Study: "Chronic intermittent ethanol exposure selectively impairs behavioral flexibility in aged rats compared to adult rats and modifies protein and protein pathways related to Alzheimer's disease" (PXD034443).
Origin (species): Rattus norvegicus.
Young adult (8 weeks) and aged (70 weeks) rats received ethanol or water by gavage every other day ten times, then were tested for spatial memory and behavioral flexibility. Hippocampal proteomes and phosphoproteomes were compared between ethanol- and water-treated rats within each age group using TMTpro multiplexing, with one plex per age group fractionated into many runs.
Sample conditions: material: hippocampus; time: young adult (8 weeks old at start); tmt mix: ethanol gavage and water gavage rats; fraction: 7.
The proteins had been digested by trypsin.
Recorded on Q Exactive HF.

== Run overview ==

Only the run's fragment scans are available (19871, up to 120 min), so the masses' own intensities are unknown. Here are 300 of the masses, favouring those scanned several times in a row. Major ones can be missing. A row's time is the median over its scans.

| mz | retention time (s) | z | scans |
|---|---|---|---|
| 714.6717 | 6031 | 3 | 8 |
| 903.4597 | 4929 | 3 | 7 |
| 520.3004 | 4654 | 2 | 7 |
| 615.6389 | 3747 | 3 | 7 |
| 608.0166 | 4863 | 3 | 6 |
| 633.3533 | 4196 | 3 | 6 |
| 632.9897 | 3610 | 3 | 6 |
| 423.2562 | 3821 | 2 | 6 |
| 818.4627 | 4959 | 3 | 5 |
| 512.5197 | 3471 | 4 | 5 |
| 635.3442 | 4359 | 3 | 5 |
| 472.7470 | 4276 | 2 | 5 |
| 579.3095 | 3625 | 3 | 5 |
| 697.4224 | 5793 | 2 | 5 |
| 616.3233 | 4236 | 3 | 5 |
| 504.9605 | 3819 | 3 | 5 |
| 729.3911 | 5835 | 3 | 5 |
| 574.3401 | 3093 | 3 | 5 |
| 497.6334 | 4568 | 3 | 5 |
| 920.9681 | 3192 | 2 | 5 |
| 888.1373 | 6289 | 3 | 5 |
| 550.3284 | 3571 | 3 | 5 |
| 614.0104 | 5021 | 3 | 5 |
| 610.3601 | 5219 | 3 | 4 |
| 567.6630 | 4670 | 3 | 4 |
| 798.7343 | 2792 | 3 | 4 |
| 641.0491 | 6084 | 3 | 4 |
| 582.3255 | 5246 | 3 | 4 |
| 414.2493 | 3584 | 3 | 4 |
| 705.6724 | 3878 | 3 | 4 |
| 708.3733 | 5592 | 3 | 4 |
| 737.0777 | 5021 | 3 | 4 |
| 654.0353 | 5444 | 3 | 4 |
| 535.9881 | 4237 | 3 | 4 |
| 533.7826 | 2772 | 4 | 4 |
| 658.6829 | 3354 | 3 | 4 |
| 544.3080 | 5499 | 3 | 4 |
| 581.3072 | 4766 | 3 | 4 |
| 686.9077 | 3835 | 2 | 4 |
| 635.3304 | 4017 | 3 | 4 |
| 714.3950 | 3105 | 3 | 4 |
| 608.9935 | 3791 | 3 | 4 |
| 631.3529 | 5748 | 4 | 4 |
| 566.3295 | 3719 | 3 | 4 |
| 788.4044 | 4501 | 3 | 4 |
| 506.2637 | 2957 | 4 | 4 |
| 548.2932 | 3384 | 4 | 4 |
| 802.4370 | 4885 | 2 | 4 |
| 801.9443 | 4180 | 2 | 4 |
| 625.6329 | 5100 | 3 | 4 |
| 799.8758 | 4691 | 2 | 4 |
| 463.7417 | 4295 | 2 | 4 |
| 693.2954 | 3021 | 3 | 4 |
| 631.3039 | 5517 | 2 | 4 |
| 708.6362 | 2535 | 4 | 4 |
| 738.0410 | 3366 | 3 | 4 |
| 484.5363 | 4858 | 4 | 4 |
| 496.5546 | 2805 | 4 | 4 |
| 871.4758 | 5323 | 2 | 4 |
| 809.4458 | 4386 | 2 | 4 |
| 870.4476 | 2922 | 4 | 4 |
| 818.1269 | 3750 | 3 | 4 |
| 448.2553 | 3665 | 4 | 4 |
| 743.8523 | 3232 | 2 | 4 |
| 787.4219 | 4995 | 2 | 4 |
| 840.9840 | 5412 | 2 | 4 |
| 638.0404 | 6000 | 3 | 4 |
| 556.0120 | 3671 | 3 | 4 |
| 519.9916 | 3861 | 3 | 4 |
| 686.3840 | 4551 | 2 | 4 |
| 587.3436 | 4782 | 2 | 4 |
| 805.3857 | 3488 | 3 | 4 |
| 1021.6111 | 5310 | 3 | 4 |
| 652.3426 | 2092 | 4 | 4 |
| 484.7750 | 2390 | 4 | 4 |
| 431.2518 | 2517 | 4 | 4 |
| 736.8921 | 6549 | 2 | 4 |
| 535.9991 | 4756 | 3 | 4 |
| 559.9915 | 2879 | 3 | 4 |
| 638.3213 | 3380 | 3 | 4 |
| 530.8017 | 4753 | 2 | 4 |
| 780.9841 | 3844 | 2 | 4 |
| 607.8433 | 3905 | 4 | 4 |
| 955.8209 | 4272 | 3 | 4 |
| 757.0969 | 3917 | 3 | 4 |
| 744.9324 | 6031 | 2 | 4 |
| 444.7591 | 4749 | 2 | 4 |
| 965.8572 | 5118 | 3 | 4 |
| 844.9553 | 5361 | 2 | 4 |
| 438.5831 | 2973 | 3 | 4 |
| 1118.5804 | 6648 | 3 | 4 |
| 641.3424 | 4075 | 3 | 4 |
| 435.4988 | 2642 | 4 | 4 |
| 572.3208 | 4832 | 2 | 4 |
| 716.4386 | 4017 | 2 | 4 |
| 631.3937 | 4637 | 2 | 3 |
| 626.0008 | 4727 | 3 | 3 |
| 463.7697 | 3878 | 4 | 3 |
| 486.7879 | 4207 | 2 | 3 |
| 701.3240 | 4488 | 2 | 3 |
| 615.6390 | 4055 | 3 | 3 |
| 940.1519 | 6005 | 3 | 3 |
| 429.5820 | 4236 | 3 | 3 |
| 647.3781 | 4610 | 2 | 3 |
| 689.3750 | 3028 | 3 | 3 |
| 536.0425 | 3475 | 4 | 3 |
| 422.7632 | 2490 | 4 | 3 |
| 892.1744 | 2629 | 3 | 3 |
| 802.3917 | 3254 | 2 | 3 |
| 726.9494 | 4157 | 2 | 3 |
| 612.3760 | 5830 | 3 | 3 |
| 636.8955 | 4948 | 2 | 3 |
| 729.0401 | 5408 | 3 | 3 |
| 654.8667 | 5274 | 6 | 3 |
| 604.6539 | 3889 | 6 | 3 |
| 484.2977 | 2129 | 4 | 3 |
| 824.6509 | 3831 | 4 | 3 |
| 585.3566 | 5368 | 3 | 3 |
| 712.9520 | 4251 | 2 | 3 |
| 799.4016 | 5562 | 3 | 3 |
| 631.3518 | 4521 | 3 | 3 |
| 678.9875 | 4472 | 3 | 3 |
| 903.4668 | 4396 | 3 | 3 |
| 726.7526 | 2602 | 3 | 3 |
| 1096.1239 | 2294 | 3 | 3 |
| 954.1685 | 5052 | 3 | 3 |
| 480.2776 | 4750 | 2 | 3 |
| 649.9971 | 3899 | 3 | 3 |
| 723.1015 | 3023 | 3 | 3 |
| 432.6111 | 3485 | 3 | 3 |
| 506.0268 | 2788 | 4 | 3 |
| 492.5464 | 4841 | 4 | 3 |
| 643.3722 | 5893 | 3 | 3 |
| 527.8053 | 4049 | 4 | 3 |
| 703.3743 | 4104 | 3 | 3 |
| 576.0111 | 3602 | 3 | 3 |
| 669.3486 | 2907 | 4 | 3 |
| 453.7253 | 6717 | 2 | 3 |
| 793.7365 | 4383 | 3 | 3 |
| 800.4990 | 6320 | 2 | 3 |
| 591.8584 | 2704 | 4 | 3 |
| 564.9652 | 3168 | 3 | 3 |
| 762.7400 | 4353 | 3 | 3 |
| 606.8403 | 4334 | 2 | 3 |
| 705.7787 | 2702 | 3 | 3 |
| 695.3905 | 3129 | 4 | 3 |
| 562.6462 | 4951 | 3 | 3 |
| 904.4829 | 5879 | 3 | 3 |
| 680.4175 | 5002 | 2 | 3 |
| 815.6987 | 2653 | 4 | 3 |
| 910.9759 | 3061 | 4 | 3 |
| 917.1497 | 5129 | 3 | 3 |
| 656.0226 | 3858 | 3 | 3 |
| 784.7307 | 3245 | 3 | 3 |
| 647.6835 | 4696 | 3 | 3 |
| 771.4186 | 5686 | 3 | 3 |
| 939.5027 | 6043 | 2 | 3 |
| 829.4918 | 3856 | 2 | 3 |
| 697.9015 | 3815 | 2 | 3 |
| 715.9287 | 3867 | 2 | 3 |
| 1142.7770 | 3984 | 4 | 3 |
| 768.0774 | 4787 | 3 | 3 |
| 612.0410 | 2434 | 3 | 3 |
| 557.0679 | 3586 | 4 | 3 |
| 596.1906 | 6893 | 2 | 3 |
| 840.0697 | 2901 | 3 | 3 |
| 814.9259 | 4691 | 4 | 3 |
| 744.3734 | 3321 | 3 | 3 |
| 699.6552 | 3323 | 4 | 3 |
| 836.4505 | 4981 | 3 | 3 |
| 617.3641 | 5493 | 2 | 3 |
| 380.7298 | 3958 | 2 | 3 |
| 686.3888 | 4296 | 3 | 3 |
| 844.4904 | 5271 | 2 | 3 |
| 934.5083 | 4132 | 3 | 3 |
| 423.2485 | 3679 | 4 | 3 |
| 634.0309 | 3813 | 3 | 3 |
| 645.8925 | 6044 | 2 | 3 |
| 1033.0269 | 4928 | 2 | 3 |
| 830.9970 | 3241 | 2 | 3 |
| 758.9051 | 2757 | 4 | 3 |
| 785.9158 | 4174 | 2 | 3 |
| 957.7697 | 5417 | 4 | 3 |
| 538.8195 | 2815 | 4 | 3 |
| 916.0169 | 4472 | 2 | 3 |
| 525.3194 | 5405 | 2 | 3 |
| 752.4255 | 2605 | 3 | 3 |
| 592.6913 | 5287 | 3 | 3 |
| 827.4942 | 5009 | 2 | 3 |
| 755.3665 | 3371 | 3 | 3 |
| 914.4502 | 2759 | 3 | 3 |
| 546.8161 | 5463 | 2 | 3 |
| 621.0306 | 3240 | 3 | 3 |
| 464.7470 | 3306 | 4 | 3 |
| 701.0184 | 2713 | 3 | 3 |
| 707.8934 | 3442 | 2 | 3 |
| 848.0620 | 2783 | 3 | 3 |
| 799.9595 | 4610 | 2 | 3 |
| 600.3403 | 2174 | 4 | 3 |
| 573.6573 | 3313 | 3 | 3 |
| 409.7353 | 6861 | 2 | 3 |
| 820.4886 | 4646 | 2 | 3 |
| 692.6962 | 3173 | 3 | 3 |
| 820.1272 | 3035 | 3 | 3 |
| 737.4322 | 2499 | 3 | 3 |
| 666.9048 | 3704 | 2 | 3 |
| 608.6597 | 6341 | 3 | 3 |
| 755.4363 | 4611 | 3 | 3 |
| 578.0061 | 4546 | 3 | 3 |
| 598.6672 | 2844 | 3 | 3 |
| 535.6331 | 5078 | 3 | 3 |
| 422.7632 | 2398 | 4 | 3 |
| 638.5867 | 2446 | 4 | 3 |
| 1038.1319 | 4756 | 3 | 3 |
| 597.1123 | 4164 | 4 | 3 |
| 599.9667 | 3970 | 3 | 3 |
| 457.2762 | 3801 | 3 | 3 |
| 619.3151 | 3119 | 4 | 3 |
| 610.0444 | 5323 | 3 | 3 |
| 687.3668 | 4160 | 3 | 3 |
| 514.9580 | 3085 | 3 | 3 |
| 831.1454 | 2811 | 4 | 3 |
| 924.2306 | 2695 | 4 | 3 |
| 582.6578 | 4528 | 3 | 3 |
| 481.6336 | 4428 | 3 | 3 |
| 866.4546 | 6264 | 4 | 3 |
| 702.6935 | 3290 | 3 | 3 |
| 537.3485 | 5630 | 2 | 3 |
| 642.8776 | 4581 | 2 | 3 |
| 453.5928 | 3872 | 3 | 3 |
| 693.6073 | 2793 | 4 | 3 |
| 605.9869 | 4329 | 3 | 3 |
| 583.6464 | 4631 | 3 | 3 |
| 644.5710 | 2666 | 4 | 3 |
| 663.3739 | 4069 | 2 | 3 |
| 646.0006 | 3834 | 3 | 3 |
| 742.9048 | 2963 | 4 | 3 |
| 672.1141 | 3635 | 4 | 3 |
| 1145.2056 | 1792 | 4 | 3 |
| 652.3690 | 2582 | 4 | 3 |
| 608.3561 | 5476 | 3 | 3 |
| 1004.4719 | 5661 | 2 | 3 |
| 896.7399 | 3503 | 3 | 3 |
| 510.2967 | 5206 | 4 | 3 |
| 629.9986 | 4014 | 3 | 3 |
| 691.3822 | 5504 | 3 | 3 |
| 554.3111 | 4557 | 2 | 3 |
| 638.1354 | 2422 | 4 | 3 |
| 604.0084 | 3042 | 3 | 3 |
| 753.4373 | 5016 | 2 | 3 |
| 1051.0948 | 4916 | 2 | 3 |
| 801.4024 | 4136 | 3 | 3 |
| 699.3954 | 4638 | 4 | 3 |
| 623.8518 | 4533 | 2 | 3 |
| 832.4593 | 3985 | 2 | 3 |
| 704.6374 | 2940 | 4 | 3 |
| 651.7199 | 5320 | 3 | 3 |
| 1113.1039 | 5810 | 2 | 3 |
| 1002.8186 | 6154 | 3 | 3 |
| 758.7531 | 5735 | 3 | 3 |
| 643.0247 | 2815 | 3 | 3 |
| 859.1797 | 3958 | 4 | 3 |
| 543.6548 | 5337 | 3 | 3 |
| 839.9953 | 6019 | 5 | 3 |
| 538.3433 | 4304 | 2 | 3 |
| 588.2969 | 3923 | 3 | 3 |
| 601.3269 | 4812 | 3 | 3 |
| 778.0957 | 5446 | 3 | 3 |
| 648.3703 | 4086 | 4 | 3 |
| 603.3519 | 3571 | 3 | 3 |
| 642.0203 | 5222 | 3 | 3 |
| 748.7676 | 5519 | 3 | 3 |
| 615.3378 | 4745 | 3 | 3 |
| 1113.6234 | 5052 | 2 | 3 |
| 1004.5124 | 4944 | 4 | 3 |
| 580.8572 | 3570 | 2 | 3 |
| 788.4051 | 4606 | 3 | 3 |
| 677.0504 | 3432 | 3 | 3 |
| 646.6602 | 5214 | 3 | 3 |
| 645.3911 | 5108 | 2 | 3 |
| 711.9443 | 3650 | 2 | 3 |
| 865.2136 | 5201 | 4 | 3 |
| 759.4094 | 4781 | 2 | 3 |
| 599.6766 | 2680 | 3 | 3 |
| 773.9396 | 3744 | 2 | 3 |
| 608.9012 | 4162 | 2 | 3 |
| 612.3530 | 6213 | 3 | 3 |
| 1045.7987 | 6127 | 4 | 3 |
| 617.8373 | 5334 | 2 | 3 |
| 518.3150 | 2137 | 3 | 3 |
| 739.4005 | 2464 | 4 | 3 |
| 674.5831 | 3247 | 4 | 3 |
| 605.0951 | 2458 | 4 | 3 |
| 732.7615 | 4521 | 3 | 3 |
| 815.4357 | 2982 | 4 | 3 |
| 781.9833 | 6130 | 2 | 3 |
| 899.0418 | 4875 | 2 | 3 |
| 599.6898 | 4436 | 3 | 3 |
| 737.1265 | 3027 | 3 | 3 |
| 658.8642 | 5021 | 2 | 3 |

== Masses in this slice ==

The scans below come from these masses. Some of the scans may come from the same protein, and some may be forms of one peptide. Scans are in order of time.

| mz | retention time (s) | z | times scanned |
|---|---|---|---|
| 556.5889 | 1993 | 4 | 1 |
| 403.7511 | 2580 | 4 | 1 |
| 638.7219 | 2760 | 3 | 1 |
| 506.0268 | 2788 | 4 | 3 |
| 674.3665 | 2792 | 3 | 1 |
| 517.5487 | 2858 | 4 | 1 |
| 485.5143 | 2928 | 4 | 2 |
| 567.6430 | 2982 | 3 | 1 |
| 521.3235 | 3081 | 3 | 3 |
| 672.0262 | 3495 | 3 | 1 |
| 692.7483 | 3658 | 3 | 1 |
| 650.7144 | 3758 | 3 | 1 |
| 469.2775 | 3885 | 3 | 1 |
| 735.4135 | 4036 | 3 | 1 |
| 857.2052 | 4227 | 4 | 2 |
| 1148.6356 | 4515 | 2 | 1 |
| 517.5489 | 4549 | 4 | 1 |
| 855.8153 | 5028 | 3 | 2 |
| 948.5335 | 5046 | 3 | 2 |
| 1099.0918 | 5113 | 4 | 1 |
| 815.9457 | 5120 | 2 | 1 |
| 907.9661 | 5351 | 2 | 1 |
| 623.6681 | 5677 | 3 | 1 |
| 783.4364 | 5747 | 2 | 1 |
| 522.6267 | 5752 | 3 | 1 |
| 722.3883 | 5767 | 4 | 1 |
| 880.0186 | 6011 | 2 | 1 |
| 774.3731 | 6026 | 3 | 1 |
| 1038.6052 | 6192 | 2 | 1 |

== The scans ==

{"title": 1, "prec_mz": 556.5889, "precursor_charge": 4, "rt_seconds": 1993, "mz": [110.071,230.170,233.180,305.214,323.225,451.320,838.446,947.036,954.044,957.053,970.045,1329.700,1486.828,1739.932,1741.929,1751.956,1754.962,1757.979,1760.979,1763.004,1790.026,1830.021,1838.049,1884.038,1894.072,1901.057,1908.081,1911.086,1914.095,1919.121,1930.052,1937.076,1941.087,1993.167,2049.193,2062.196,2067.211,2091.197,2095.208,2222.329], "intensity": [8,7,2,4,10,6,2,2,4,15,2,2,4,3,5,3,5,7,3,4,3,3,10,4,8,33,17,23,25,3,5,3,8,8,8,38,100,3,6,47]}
Peak assignments: {"y1": 451.32, "y4": 838.45, "y7": 1486.83, "whole tag": 305.21}
Rank 1: [TMTpro]-K[TMTpro]SK[TMTpro]EEEEK[TMTpro]
Probability correct: 90%
Protein: Rab-like protein 6 (Rabl6, A6JT87)

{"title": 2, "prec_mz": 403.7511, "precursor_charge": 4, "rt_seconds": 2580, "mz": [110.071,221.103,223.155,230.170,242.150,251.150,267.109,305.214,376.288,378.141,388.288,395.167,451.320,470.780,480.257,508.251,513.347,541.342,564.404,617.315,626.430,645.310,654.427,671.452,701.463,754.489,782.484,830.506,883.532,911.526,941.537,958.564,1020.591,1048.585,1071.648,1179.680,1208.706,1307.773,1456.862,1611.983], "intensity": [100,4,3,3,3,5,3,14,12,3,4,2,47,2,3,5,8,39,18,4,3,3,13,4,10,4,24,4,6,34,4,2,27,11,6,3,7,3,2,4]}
Peak assignments: {"y1": 451.32, "y2": 564.40, "y3": 701.46, "y4": 830.51, "y5": 958.56, "y6": 1071.65, "y7": 1208.71, "b2": 541.34, "b3": 654.43, "b4": 782.48, "b5": 911.53, "b6": 1048.59, "y5-17": 941.54, "y5-18^2": 470.78, "a1": 376.29, "a2": 513.35, "a3": 626.43, "a4": 754.49, "a5": 883.53, "a6": 1020.59, "parent": 1611.98, "int(HL-28)": 223.16, "int(LQ)": 242.15, "int(HL)": 251.15, "int(EH)": 267.11, "int(QEH)": 395.17, "int(HLQE)": 508.25, "imm(H)": 110.07, "whole tag": 305.21}
Rank 1: [TMTpro]-VHLQEHLK[TMTpro]
Probability correct: 99%
Protein: Metaxin (Mtx3, A0ABK0LPS2)

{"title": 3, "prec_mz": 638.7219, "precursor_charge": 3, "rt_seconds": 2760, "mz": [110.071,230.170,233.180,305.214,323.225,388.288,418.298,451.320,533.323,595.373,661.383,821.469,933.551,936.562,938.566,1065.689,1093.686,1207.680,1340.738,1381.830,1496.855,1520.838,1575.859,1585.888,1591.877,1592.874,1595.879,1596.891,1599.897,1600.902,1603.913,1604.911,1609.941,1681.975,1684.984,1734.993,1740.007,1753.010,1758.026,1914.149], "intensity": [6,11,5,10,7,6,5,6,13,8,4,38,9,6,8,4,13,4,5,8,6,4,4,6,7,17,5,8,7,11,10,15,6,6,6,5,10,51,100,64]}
Peak assignments: {"y1": 451.32, "y3": 595.37, "y5": 821.47, "y7": 1381.83, "y8": 1496.86, "b1": 418.30, "b2": 533.32, "b3": 661.38, "b4": 1093.69, "a4": 1065.69, "parent": 1914.15, "whole tag": 305.21}
Rank 1: [TMTpro]-LDQK[TMTpro]PEGSK[TMTpro]
Probability correct: 99%
Protein: Histone deacetylase complex subunit SAP30L (Sap30l, D3ZJK3)

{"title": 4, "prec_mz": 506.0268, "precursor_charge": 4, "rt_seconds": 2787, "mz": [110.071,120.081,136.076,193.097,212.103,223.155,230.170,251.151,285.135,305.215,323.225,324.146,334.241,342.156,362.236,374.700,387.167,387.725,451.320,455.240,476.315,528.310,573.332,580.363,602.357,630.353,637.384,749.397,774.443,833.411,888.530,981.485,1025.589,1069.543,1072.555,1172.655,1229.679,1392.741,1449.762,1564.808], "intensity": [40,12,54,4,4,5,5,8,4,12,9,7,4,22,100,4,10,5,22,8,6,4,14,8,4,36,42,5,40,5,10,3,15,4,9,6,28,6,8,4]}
Peak assignments: {"y1": 451.32, "y2": 580.36, "y3": 637.38, "y4": 774.44, "y4^2": 387.73, "b1": 362.24, "b3": 573.33, "b4": 630.35, "b6-17": 833.41, "a1": 334.24, "a4": 602.36, "int(PN)": 212.10, "int(HL-28)": 223.16, "int(HL)": 251.15, "int(FH)": 285.14, "int(GFH)": 342.16, "int(GFHL)": 455.24, "imm(H)": 110.07, "imm(F)": 120.08, "imm(Y)": 136.08, "whole tag": 305.22}
Rank 1: [TMTpro]-GPNGYGFHLHGEK[TMTpro]
Probability correct: 99%
Protein: Na(+)/H(+) exchange regulatory cofactor NHE-RF1 (Nherf1, Q9JJ19)

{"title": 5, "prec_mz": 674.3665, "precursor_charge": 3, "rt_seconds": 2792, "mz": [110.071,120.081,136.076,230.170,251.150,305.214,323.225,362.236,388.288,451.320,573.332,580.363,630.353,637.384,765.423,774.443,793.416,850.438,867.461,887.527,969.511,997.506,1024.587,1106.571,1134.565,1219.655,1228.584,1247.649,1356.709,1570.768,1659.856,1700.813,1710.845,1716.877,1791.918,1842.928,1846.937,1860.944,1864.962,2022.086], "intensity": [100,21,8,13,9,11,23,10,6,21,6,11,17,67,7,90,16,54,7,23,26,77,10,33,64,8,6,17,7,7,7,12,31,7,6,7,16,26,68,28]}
Same neutral mass as scan 4, in a different charge state and at about the same time. Shared peaks include scan 4's b1, b3, b4, y1, y2, y3 and y4.
Peak assignments: {"y1": 451.32, "y2": 580.36, "y3": 637.38, "y4": 774.44, "y5": 887.53, "y6": 1024.59, "y12": 1659.86, "b1": 362.24, "b3": 573.33, "b4": 630.35, "b5": 793.42, "b6": 850.44, "b7": 997.51, "b8": 1134.57, "b9": 1247.65, "b12": 1570.77, "a5": 765.42, "a7": 969.51, "a8": 1106.57, "a9": 1219.66, "int(HL)": 251.15, "imm(H)": 110.07, "imm(F)": 120.08, "imm(Y)": 136.08, "whole tag": 305.21}
Rank 1: [TMTpro]-GPNGYGFHLHGEK[TMTpro]
Probability correct: 99%
Protein: Na(+)/H(+) exchange regulatory cofactor NHE-RF1 (Nherf1, Q9JJ19)

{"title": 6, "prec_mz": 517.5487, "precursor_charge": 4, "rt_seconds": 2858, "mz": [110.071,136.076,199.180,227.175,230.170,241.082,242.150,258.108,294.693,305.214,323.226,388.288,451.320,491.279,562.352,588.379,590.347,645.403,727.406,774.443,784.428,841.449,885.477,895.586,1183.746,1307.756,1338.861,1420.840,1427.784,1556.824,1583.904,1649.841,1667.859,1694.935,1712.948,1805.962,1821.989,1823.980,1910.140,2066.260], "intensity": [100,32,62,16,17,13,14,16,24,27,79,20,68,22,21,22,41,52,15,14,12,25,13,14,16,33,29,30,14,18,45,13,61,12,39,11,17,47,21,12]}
Peak assignments: {"y1": 451.32, "y2": 588.38, "y2^2": 294.69, "y3": 645.40, "y4": 774.44, "y5-17": 885.48, "imm(H)": 110.07, "imm(Y)": 136.08, "whole tag": 305.21}
Rank 1: [TMTpro]-ILQEYITQEGHK[TMTpro]
Probability correct: 90%
Protein: AP-1 complex subunit mu-1 (Ap1m1, Q32Q06)

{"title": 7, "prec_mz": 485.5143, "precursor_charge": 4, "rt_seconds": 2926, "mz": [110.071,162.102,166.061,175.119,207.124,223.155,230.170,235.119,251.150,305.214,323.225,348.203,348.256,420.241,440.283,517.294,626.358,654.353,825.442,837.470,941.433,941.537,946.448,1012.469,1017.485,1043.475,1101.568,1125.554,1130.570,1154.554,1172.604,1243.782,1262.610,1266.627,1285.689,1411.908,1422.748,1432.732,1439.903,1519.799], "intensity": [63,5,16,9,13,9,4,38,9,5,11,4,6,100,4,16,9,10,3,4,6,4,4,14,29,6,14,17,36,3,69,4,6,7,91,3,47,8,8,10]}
Peak assignments: -
Rank 1: no confident match

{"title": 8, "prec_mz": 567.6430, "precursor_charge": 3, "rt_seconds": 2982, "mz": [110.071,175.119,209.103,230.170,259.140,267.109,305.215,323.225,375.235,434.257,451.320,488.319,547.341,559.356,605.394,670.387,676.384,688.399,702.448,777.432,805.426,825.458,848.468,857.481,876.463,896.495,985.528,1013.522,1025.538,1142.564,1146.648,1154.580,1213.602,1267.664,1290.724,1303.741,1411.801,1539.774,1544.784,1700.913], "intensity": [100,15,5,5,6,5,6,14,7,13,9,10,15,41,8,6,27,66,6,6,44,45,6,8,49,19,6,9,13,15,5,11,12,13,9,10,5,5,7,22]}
Peak assignments: {"y1": 175.12, "y3": 375.24, "y4": 488.32, "y5": 559.36, "y6": 688.40, "y7": 825.46, "y8": 896.50, "y9": 1025.54, "y10": 1154.58, "y11": 1267.66, "b1": 434.26, "b2": 547.34, "b3": 676.38, "b4": 805.43, "b5": 876.46, "b6": 1013.52, "b7": 1142.56, "b8": 1213.60, "y2-17": 259.14, "y6-18": 670.39, "a4": 777.43, "a5": 848.47, "a6": 985.53, "parent": 1700.91, "int(AH)": 209.10, "int(HE)": 267.11, "imm(H)": 110.07, "whole tag": 305.22}
Rank 1: [TMTpro]-ELEEAHEAIVTR
Probability correct: 99%
Protein: KN motif and ankyrin repeat domains 3 (Kank3, F7FCJ4)

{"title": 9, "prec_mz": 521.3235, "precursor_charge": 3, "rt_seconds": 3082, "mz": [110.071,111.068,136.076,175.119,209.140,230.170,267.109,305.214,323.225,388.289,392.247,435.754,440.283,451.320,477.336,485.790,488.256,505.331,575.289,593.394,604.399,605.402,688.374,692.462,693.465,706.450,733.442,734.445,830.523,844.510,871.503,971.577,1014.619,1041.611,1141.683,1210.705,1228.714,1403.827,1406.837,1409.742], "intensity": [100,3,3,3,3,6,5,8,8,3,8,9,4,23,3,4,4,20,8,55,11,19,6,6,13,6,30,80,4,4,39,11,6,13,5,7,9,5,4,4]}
Peak assignments: {"y1": 451.32, "y3": 593.39, "y4": 692.46, "b1": 392.25, "b2": 505.33, "b3": 604.40, "b4": 733.44, "b5^2": 435.75, "a2": 477.34, "int(EH)": 267.11, "imm(H)": 110.07, "whole tag": 305.21}
Rank 1: [TMTpro]-SIVEHVAAK[TMTpro]
Probability correct: 99%
Protein: Phosphoserine phosphatase (Psph, Q5M819)

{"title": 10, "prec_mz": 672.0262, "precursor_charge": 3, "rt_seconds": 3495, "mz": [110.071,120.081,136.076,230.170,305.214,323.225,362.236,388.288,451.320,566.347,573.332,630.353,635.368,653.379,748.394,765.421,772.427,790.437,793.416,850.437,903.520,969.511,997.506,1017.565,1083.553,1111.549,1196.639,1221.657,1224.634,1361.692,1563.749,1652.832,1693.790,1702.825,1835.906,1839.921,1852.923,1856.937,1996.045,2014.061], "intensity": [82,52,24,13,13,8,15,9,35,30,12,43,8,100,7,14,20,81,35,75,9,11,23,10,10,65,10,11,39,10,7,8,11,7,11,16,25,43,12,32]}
Peak assignments: {"y1": 451.32, "y2": 566.35, "y3": 653.38, "y4": 790.44, "y5": 903.52, "y6": 1017.57, "y8": 1221.66, "y12": 1652.83, "b1": 362.24, "b3": 573.33, "b4": 630.35, "b5": 793.42, "b6": 850.44, "b7": 997.51, "b8": 1111.55, "b9": 1224.63, "b10": 1361.69, "b12": 1563.75, "y3-18": 635.37, "y4-18": 772.43, "a5": 765.42, "a7": 969.51, "a8": 1083.55, "a9": 1196.64, "parent": 2014.06, "imm(H)": 110.07, "imm(F)": 120.08, "imm(Y)": 136.08, "whole tag": 305.21}
Rank 1: [TMTpro]-GPNGYGFNLHSDK[TMTpro]
Probability correct: 99%
Protein: Na(+)/H(+) exchange regulatory cofactor NHE-RF1 (Nherf1, Q9JJ19)

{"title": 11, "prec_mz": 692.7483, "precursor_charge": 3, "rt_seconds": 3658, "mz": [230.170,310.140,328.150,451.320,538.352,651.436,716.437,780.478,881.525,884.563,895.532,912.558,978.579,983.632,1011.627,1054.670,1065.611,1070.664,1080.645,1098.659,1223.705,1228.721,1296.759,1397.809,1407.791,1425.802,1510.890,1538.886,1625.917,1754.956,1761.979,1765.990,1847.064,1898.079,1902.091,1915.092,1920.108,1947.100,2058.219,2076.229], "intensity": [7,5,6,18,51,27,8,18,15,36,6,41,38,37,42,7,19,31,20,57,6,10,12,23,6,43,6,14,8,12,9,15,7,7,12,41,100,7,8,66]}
Peak assignments: {"y1": 451.32, "y2": 538.35, "y3": 651.44, "y4": 780.48, "y5": 881.53, "y6": 978.58, "y7": 1065.61, "b4": 716.44, "b6": 912.56, "b7": 1011.63, "b8": 1098.66, "b10": 1296.76, "b11": 1425.80, "b12": 1538.89, "b13": 1625.92, "b6-17": 895.53, "b8-18": 1080.65, "b11-18": 1407.79, "a6": 884.56, "a7": 983.63, "a8": 1070.66, "a11": 1397.81, "a12": 1510.89, "parent": 2076.23, "int(PTE-18)": 310.14, "int(PTE)": 328.15}
Rank 1: [TMTpro]-RAPSPVVSPTELSK[TMTpro]
Probability correct: 99%
Protein: SH3 and multiple ankyrin repeat domains protein 2 (Shank2, Q9QX74)

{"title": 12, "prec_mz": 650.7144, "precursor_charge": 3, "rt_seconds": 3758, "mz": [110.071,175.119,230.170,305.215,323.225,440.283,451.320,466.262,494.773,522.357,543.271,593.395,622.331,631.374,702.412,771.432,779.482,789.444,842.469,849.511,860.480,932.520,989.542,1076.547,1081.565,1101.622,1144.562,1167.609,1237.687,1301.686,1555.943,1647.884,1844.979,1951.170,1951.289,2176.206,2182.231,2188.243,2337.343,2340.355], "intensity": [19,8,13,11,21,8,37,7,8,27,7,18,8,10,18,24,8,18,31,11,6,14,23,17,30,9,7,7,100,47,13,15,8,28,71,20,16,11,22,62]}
Peak assignments: {"y1": 451.32, "y2": 522.36, "y3": 593.40, "y6": 849.51, "b4": 631.37, "b5": 702.41, "b6": 789.44, "b7": 860.48, "b10": 1101.62, "b6-18": 771.43, "b7-18": 842.47, "whole tag": 305.22}
Rank 1: [TMTpro]-ASPAASAAGLAGQAAK[TMTpro]
Probability correct: 99%
Protein: Calcium/calmodulin-dependent protein kinase type II subunit gamma (Camk2g, P11730)

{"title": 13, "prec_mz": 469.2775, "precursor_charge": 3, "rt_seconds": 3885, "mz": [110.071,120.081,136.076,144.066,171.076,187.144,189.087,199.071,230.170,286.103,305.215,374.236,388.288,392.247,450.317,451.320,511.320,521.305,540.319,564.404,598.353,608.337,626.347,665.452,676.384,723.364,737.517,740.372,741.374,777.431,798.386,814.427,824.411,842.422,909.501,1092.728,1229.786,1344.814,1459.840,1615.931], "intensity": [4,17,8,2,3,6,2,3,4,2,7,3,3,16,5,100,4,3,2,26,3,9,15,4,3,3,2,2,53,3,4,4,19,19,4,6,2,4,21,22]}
Peak assignments: {"y1": 451.32, "y2": 564.40, "y3": 665.45, "b1": 392.25, "b3": 626.35, "b4": 741.37, "b5": 842.42, "b2-18": 521.31, "b3-18": 608.34, "b4-18": 723.36, "b5-18": 824.41, "a2": 511.32, "a3": 598.35, "a5": 814.43, "imm(F)": 120.08, "whole tag": 305.22}
Rank 1: [TMTpro]-SFSDTLK[TMTpro]
Probability correct: 99%
Protein: Programmed cell death protein 10 (Pdcd10, Q6NX65)

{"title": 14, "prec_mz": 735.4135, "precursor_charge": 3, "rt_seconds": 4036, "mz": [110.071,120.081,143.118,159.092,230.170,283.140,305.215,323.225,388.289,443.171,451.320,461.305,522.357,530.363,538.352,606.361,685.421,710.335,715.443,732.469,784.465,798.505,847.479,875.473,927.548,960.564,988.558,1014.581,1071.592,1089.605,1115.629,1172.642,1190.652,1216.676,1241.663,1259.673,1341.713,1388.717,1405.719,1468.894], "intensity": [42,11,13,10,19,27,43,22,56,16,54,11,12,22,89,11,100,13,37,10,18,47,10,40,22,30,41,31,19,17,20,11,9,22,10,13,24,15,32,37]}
Peak assignments: {"y1": 451.32, "y2": 538.35, "y3": 685.42, "y4": 798.51, "y5": 927.55, "y6": 1014.58, "y7": 1115.63, "y8": 1216.68, "b2": 530.36, "b4": 715.44, "b5": 875.47, "b6": 988.56, "b7": 1089.61, "b8": 1190.65, "b7-18": 1071.59, "b8-18": 1172.64, "b9-18": 1259.67, "b10-18": 1388.72, "a5": 847.48, "a6": 960.56, "int(PGQ)": 283.14, "int(PGQC[Carbamidomethyl])": 443.17, "imm(F)": 120.08, "whole tag": 305.22}
Rank 1: K[TMTpro]PGQC[Carbamidomethyl]ITTSELFSK[TMTpro]
Probability correct: 98%
Protein: P2X purinoceptor 7 (P2rx7, Q64663)

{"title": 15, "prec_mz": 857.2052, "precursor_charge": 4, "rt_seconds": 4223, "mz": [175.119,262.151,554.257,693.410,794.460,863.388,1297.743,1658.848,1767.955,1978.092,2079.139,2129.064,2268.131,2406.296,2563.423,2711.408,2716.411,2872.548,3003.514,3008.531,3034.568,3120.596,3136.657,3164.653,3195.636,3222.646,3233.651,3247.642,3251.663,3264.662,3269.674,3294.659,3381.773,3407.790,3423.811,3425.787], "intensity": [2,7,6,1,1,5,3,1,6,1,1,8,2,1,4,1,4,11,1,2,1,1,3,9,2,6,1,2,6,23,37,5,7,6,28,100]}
Peak assignments: {"y1": 175.12, "y2": 262.15, "y4": 554.26, "y7": 863.39, "y14": 1658.85, "y19": 2129.06, "y27": 3034.57, "b4": 693.41, "b5": 794.46, "b9": 1297.74, "b14": 1767.96, "b16": 1978.09, "b17": 2079.14, "b21": 2563.42, "b24": 2872.55, "b26": 3164.65, "b27": 3251.66, "y20-17": 2268.13, "b27-18": 3233.65, "a26": 3136.66, "parent": 3425.79}
Rank 1: [TMTpro]-STTVTFTVRPGTSQPITLQSRPPDYESR
Probability correct: 90%
Protein: SH3 and multiple ankyrin repeat domains protein 2 (Shank2, Q9QX74)

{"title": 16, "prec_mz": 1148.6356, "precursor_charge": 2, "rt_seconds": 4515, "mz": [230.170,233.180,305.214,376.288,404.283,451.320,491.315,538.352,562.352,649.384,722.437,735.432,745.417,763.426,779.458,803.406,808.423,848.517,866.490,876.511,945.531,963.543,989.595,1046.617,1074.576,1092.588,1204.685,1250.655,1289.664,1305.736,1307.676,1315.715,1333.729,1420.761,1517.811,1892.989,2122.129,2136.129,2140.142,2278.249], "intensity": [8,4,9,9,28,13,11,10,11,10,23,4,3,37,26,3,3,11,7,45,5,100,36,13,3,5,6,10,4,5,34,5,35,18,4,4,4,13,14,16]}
Peak assignments: {"y1": 451.32, "y2": 538.35, "y4": 722.44, "y5": 779.46, "y6": 866.49, "y7": 963.54, "y8": 1092.59, "y10": 1250.66, "y11": 1307.68, "y12": 1420.76, "y17": 1892.99, "b1": 404.28, "b2": 491.32, "b3": 562.35, "b4": 649.38, "b5": 763.43, "b6": 876.51, "b7": 989.60, "b8": 1046.62, "b10": 1204.69, "b11": 1333.73, "b13": 1517.81, "y7-18": 945.53, "y8-18": 1074.58, "y11-18": 1289.66, "b5-18": 745.42, "b11-18": 1315.72, "a1": 376.29, "a5": 735.43, "a6": 848.52, "a11": 1305.74, "whole tag": 305.21}
Rank 1: [TMTpro]-VSASNILGTGEPSGPSSK[TMTpro]
Probability correct: 99%
Protein: Contactin-2 (Cntn2, P22063)

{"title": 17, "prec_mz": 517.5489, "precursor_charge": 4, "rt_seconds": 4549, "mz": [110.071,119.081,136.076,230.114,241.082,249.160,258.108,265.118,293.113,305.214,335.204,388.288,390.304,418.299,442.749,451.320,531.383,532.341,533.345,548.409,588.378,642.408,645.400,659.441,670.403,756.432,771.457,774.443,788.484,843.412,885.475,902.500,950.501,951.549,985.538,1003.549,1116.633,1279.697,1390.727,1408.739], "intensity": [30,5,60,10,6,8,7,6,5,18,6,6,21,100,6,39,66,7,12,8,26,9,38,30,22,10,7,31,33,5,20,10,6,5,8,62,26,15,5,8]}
Same precursor as scan 6, but 28 min later. Shared peaks include scan 6's y1, y2, y3 and y4.
Peak assignments: {"y1": 451.32, "y2": 588.38, "y3": 645.40, "y4": 774.44, "y5": 902.50, "y6": 1003.55, "y7": 1116.63, "y8": 1279.70, "y9": 1408.74, "b1": 418.30, "b2": 531.38, "b3": 659.44, "b4": 788.48, "b5": 951.55, "y4-18": 756.43, "y5-17": 885.48, "y5-18^2": 442.75, "y6-18": 985.54, "y9-18": 1390.73, "b3-17": 642.41, "b4-17": 771.46, "a1": 390.30, "int(TQ)": 230.11, "int(QE)": 258.11, "int(EY-28)": 265.12, "int(EY)": 293.11, "imm(H)": 110.07, "imm(Y)": 136.08, "whole tag": 305.21}
Rank 1: [TMTpro]-ILQEYITQEGHK[TMTpro]
Probability correct: 99%
Protein: AP-1 complex subunit mu-1 (Ap1m1, Q32Q06)

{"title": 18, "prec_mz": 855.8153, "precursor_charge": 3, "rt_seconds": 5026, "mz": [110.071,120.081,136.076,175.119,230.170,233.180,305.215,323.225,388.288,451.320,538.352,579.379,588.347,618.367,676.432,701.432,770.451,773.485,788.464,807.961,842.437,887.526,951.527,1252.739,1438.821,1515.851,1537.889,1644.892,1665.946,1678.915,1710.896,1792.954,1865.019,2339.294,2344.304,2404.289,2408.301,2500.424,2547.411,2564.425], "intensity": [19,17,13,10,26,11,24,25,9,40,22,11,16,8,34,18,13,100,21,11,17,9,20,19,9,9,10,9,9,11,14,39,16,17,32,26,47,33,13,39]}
Peak assignments: {"y1": 451.32, "b6": 1252.74, "b7": 1438.82, "b8": 1537.89, "b9": 1665.95, "parent": 2564.43, "whole tag": 305.22}
Rank 1: [TMTpro]-ATDLK[TMTpro]DWVQETM[Oxidation]AK[TMTpro] as its M+1 isotope
Probability correct: 80%
Protein: Haptoglobin (Hp, P06866), if the peptide is right

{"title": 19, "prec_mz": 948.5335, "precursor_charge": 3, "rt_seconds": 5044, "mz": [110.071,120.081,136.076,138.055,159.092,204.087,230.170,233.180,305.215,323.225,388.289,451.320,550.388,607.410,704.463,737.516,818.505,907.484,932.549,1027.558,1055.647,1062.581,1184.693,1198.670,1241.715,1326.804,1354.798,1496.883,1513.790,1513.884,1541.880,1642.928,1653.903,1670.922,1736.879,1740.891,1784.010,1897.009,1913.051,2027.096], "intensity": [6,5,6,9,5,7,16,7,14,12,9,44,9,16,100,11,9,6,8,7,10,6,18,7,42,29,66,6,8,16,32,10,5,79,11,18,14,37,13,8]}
Peak assignments: {"y1": 451.32, "y2": 550.39, "y3": 607.41, "y4": 704.46, "y5": 818.51, "y6": 932.55, "b1": 737.52, "b4": 1055.65, "b5": 1184.69, "b6": 1241.72, "b7": 1354.80, "a7": 1326.80, "imm(F)": 120.08, "imm(W)": 159.09, "whole tag": 305.22}
Rank 1: [TMTpro]-K[TMTpro]GFNEGLWEIENNPGVK[TMTpro]
Probability correct: 99%
Protein: Hepatoma-derived growth factor-related protein 3 (Hdgfl3, Q923W4)

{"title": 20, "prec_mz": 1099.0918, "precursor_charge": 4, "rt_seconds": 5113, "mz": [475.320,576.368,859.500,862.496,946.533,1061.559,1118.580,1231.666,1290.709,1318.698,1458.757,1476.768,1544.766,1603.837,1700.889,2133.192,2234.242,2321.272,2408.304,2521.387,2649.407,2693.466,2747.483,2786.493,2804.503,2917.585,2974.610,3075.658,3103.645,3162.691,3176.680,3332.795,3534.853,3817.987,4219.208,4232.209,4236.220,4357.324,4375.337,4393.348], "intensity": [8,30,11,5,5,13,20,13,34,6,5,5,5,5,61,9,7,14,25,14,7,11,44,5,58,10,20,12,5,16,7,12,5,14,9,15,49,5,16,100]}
Peak assignments: {"y5": 862.50, "y9": 1290.71, "y12": 1603.84, "y13": 1700.89, "y14": 2133.19, "y15": 2234.24, "y16": 2321.27, "y17": 2408.30, "y18": 2521.39, "y20": 2747.48, "y21": 2804.50, "y22": 2917.59, "y23": 2974.61, "y24": 3075.66, "y25": 3162.69, "y27": 3332.80, "y29": 3534.85, "y31": 3817.99, "b2": 475.32, "b3": 576.37, "b5": 859.50, "b6": 946.53, "b7": 1061.56, "b8": 1118.58, "b9": 1231.67, "b10": 1318.70, "b12": 1476.77, "b21": 2693.47, "b25": 3103.65, "y21-18": 2786.49, "b12-18": 1458.76, "parent": 4393.35}
Rank 1: [TMTpro]-GITPWSDGLSTGLGPELSSTK[TMTpro]PPTDGSQRPQEGK[TMTpro]
Probability correct: 99%
Protein: Rab-like protein 6 (Rabl6, A6JT87)

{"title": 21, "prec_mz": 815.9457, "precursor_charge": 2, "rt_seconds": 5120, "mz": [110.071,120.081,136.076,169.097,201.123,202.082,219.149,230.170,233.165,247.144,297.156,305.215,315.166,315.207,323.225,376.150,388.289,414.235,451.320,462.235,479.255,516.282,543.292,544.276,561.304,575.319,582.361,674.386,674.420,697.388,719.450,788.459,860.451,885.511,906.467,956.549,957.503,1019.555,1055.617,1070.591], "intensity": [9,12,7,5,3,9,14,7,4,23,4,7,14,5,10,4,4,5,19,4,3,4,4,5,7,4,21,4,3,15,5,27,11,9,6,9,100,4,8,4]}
Peak assignments: {"y1": 451.32, "y2": 582.36, "y3": 697.39, "y4": 860.45, "y5": 957.50, "y5^2": 479.26, "y6": 1070.59, "b2": 247.14, "b5": 561.30, "b6": 674.39, "b5-18": 543.29, "b5-17": 544.28, "a2": 219.15, "int(IS)": 201.12, "int(SN)": 202.08, "int(ISN-18)": 297.16, "int(ISN)": 315.17, "int(PYD)": 376.15, "int(FISN)": 462.24, "imm(F)": 120.08, "imm(Y)": 136.08, "whole tag": 305.22}
Rank 1: VFISNIPYDMK[TMTpro]
Probability correct: 99%
Protein: Myelin expression factor 2 (Myef2, A0A0G2K402)

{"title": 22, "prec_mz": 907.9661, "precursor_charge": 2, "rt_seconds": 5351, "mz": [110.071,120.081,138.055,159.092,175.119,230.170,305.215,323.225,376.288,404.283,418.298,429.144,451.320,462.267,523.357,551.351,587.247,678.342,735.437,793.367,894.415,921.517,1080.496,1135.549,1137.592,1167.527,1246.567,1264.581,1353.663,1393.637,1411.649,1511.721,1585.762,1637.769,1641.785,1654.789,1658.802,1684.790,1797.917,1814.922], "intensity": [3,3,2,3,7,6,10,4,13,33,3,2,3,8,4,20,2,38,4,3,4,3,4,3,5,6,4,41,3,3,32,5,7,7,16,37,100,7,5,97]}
Peak assignments: {"y1": 175.12, "y4": 462.27, "y6": 678.34, "y7": 793.37, "y8": 894.42, "y9": 1080.50, "y10": 1167.53, "y11": 1264.58, "y12": 1411.65, "b1": 404.28, "b2": 551.35, "b4": 735.44, "b5": 921.52, "b7": 1137.59, "b9": 1353.66, "y11-18": 1246.57, "y12-18": 1393.64, "a1": 376.29, "a2": 523.36, "parent": 1814.92, "int(PSWTD)": 587.25, "imm(F)": 120.08, "imm(W)": 159.09, "whole tag": 305.22}
Rank 1: [TMTpro]-VFPSWTDSELSSR
Probability correct: 99%
Protein: Proline-rich protein 7 (Prr7, P0C6T3)

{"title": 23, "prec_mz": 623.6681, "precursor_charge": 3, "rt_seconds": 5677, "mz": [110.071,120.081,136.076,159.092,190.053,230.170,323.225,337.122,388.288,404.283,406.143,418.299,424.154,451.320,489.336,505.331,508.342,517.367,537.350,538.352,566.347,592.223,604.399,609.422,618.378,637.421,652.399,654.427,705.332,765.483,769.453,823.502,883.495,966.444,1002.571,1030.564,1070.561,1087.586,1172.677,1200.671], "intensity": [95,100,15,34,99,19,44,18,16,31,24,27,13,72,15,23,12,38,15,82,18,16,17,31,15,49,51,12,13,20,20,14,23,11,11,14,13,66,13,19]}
Peak assignments: {"y6": 705.33, "y9": 966.44, "b1": 404.28, "b2": 517.37, "b3": 604.40, "imm(F)": 120.08, "imm(W)": 159.09}
Rank 1: [TMTpro]-VLSIGEGGFWEGSAR
Probability correct: 75%
Alternative assignments: [TMTpro]-SIFIFDEM[Oxidation]DK[TMTpro] - 5%
Protein: SH3 and multiple ankyrin repeat domains protein 2 (Shank2, Q9QX74), if the peptide is right

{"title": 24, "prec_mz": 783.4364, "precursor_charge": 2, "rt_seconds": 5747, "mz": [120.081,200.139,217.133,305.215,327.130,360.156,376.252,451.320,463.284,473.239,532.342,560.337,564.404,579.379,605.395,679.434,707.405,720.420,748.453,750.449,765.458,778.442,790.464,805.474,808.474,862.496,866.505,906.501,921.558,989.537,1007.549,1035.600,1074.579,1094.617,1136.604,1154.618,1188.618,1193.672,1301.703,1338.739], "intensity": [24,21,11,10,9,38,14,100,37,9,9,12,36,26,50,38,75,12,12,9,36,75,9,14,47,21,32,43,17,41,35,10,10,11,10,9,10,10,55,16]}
Peak assignments: {"y1": 451.32, "y2": 579.38, "y3": 765.46, "y4": 866.51, "y6": 1094.62, "y8": 1338.74, "a2": 200.14, "int(PFD)": 360.16, "int(LPFD)": 473.24, "imm(F)": 120.08, "whole tag": 305.22}
Rank 1: NLPFDLTWQK[TMTpro]
Probability correct: 99%
Protein: Myelin expression factor 2 (Myef2, A0A0G2K402)

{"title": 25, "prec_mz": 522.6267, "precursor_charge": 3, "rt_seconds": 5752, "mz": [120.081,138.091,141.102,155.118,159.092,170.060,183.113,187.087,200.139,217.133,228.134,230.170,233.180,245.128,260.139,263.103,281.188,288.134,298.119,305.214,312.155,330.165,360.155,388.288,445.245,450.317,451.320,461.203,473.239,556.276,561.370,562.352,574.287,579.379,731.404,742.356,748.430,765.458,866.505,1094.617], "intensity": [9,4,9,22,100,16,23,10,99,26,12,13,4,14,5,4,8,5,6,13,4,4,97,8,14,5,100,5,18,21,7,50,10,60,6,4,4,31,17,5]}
Same neutral mass as scan 24, at another charge and at about the same time. The peaks in common include that scan's y1, y2, y3, y4 and y6.
Peak assignments: {"y1": 451.32, "y2": 579.38, "y3": 765.46, "y4": 866.51, "y6": 1094.62, "b2": 228.13, "y2-18": 561.37, "y2-17": 562.35, "y3-17": 748.43, "a2": 200.14, "int(PF-28)": 217.13, "int(PF)": 245.13, "int(TW-28)": 260.14, "int(FD)": 263.10, "int(TW)": 288.13, "int(DLT-18)": 312.16, "int(DLT)": 330.17, "int(PFD)": 360.16, "int(LPFD)": 473.24, "int(PFDLT)": 574.29, "imm(F)": 120.08, "imm(W)": 159.09, "whole tag": 305.21}
Rank 1: NLPFDLTWQK[TMTpro]
Probability correct: 99%
Protein: Myelin expression factor 2 (Myef2, A0A0G2K402)

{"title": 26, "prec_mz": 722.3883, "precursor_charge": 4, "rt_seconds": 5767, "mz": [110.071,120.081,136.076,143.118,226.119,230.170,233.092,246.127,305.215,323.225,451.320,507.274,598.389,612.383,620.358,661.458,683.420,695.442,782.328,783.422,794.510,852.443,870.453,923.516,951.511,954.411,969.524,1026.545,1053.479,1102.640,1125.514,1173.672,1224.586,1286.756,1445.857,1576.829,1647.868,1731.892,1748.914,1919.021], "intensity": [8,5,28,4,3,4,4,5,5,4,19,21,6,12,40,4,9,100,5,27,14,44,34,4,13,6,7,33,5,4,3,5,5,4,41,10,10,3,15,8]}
Peak assignments: {"y1": 451.32, "y2": 598.39, "y3": 695.44, "y4": 794.51, "y7": 1102.64, "y8": 1173.67, "y9": 1286.76, "b2": 507.27, "b3": 620.36, "b4": 783.42, "b5": 870.45, "b6": 969.52, "b7": 1026.55, "b5-18": 852.44, "b6-18": 951.51, "imm(H)": 110.07, "imm(F)": 120.08, "imm(Y)": 136.08, "whole tag": 305.22}
Rank 1: [TMTpro]-SDIYSVGITAC[Carbamidomethyl]ELANGHVPFK[TMTpro]
Probability correct: 99%
Protein: STE20-related kinase adapter protein alpha (Strada, A0A8I6GKR2)

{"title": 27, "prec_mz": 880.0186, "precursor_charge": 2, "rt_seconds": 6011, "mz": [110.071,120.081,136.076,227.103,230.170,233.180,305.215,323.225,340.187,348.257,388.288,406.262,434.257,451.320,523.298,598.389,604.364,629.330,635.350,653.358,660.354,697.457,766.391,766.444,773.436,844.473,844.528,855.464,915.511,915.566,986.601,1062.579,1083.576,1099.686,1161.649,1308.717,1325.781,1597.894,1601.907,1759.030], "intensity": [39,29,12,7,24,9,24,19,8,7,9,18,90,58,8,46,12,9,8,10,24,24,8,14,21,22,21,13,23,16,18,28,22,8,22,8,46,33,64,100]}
Peak assignments: {"y1": 451.32, "y2": 598.39, "y3": 697.46, "y4": 844.53, "y5": 915.57, "y6": 986.60, "y7": 1099.69, "y9": 1325.78, "b1": 434.26, "b3": 660.35, "b4": 773.44, "b5": 844.47, "b6": 915.51, "b7": 1062.58, "b8": 1161.65, "b9": 1308.72, "a1": 406.26, "parent": 1759.03, "int(PE)": 227.10, "int(PEL)": 340.19, "int(PELAAF)": 629.33, "imm(F)": 120.08, "whole tag": 305.22}
Rank 1: [TMTpro]-EPELAAFVFK[TMTpro]
Probability correct: 99%
Protein: TIAM Rac1 associated GEF 1 (Tiam1, A0ABK0LCY7)

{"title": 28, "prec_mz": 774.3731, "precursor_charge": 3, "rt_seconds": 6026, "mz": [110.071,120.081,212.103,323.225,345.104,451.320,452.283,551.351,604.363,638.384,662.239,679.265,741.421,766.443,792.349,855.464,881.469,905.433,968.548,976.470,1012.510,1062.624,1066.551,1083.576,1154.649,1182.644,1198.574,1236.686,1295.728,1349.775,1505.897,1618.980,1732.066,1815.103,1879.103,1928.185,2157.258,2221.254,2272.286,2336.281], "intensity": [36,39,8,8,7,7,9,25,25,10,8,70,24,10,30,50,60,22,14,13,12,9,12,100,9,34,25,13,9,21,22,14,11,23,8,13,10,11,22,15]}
Peak assignments: {"y5": 679.27, "y6": 792.35, "y7": 905.43, "y8": 976.47, "b1": 452.28, "b2": 551.35, "b3": 638.38, "b4": 766.44, "b5": 881.47, "b6": 1012.51, "b8": 1198.57, "y5-17": 662.24, "imm(F)": 120.08}
Rank 1: [TMTpro]-FVSQDMADFAILPSC[Carbamidomethyl]C[Carbamidomethyl]R
Probability correct: 99%
Protein: P2X purinoceptor 7 (P2rx7, Q64663)

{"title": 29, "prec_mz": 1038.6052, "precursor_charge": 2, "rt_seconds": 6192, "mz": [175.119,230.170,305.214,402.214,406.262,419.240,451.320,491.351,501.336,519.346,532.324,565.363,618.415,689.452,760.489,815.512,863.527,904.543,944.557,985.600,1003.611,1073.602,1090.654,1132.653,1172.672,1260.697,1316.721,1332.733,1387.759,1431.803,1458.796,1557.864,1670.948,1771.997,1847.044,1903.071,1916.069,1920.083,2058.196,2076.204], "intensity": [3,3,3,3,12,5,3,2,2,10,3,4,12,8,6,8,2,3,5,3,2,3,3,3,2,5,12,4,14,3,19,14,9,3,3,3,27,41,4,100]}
Peak assignments: {"y1": 175.12, "y3": 419.24, "y4": 532.32, "y7": 815.51, "y8": 944.56, "y9": 1073.60, "y10": 1172.67, "y12": 1316.72, "y13": 1387.76, "y14": 1458.80, "y15": 1557.86, "y16": 1670.95, "b1": 406.26, "b2": 519.35, "b3": 618.42, "b4": 689.45, "b5": 760.49, "b7": 904.54, "b8": 1003.61, "b9": 1132.65, "b11": 1332.73, "b12": 1431.80, "y3-17": 402.21, "b2-18": 501.34, "b8-18": 985.60, "a2": 491.35, "parent": 2076.20, "whole tag": 305.21}
Rank 1: [TMTpro]-TIVAAGSVEEAVILPFR
Probability correct: 99%
Protein: SH3 and multiple ankyrin repeat domains protein 2 (Shank2, Q9QX74)

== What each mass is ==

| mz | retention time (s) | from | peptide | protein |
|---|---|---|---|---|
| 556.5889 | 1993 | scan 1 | [TMTpro]-K[TMTpro]SK[TMTpro]EEEEK[TMTpro] | Rabl6 |
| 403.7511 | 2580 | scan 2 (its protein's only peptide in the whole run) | [TMTpro]-VHLQEHLK[TMTpro] | Mtx3 (rests on one peptide) |
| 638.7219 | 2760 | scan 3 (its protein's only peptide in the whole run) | [TMTpro]-LDQK[TMTpro]PEGSK[TMTpro] | Sap30l (rests on one peptide) |
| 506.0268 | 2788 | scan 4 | [TMTpro]-GPNGYGFHLHGEK[TMTpro] | Nherf1 |
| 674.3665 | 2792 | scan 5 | [TMTpro]-GPNGYGFHLHGEK[TMTpro] | Nherf1 |
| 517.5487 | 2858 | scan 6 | [TMTpro]-ILQEYITQEGHK[TMTpro] | Ap1m1 |
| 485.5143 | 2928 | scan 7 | unknown | - |
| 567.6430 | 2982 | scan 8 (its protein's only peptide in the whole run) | [TMTpro]-ELEEAHEAIVTR | Kank3 (rests on one peptide) |
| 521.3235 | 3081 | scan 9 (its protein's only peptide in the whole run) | [TMTpro]-SIVEHVAAK[TMTpro] | Psph (rests on one peptide) |
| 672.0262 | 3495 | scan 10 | [TMTpro]-GPNGYGFNLHSDK[TMTpro] | Nherf1 |
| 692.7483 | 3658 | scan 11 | [TMTpro]-RAPSPVVSPTELSK[TMTpro] | Shank2 |
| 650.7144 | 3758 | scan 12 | [TMTpro]-ASPAASAAGLAGQAAK[TMTpro] | Camk2g |
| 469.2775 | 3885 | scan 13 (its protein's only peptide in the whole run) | [TMTpro]-SFSDTLK[TMTpro] | Pdcd10 (rests on one peptide) |
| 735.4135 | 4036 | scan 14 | K[TMTpro]PGQC[Carbamidomethyl]ITTSELFSK[TMTpro] | P2rx7 |
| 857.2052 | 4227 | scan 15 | [TMTpro]-STTVTFTVRPGTSQPITLQSRPPDYESR | Shank2 |
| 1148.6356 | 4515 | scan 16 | [TMTpro]-VSASNILGTGEPSGPSSK[TMTpro] | Cntn2 |
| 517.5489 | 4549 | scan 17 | [TMTpro]-ILQEYITQEGHK[TMTpro] | Ap1m1 |
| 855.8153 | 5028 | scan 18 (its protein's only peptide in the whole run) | [TMTpro]-ATDLK[TMTpro]DWVQETM[Oxidation]AK[TMTpro] as its M+1 isotope (uncertain) | Hp, if the peptide is right (rests on one peptide) |
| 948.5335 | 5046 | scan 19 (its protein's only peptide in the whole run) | [TMTpro]-K[TMTpro]GFNEGLWEIENNPGVK[TMTpro] | Hdgfl3 (rests on one peptide) |
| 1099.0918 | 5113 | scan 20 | [TMTpro]-GITPWSDGLSTGLGPELSSTK[TMTpro]PPTDGSQRPQEGK[TMTpro] | Rabl6 |
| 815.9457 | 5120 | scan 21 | VFISNIPYDMK[TMTpro] | Myef2 |
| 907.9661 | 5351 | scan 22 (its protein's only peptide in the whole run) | [TMTpro]-VFPSWTDSELSSR | Prr7 (rests on one peptide) |
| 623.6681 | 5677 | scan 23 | [TMTpro]-VLSIGEGGFWEGSAR (uncertain) | Shank2, if the peptide is right |
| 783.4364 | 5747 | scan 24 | NLPFDLTWQK[TMTpro] | Myef2 |
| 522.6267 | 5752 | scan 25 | NLPFDLTWQK[TMTpro] | Myef2 |
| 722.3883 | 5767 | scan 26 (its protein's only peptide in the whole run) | [TMTpro]-SDIYSVGITAC[Carbamidomethyl]ELANGHVPFK[TMTpro] | Strada (rests on one peptide) |
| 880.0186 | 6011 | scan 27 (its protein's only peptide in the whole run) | [TMTpro]-EPELAAFVFK[TMTpro] | Tiam1 (rests on one peptide) |
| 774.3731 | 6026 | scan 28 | [TMTpro]-FVSQDMADFAILPSC[Carbamidomethyl]C[Carbamidomethyl]R | P2rx7 |
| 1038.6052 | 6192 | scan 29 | [TMTpro]-TIVAAGSVEEAVILPFR | Shank2 |

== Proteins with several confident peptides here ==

- Scans 1 and 20: 2 peptides of Rab-like protein 6 (Rabl6, A6JT87). These scans cover residues 517-550 and 663-670 of its 731 residues.
- Scans 4, 5 and 10: 2 peptides of Na(+)/H(+) exchange regulatory cofactor NHE-RF1 (Nherf1, Q9JJ19). These scans cover residues 20-32 and 157-169 of its 356 residues.
- Scans 11, 15 and 29: 3 peptides of SH3 and multiple ankyrin repeat domains protein 2 (Shank2, Q9QX74). These scans cover residues 999-1015, 1298-1325 and 1331-1344 of its 1474 residues. Scan 23 may belong here too.
- Scans 14 and 28: 2 peptides of P2X purinoceptor 7 (P2rx7, Q64663). These scans cover residues 502-515 and 558-574 of its 595 residues.
- Scans 21, 24 and 25: 2 peptides of Myelin expression factor 2 (Myef2, A0A0G2K402). These scans cover residues 93-103 and 520-529 of its 591 residues.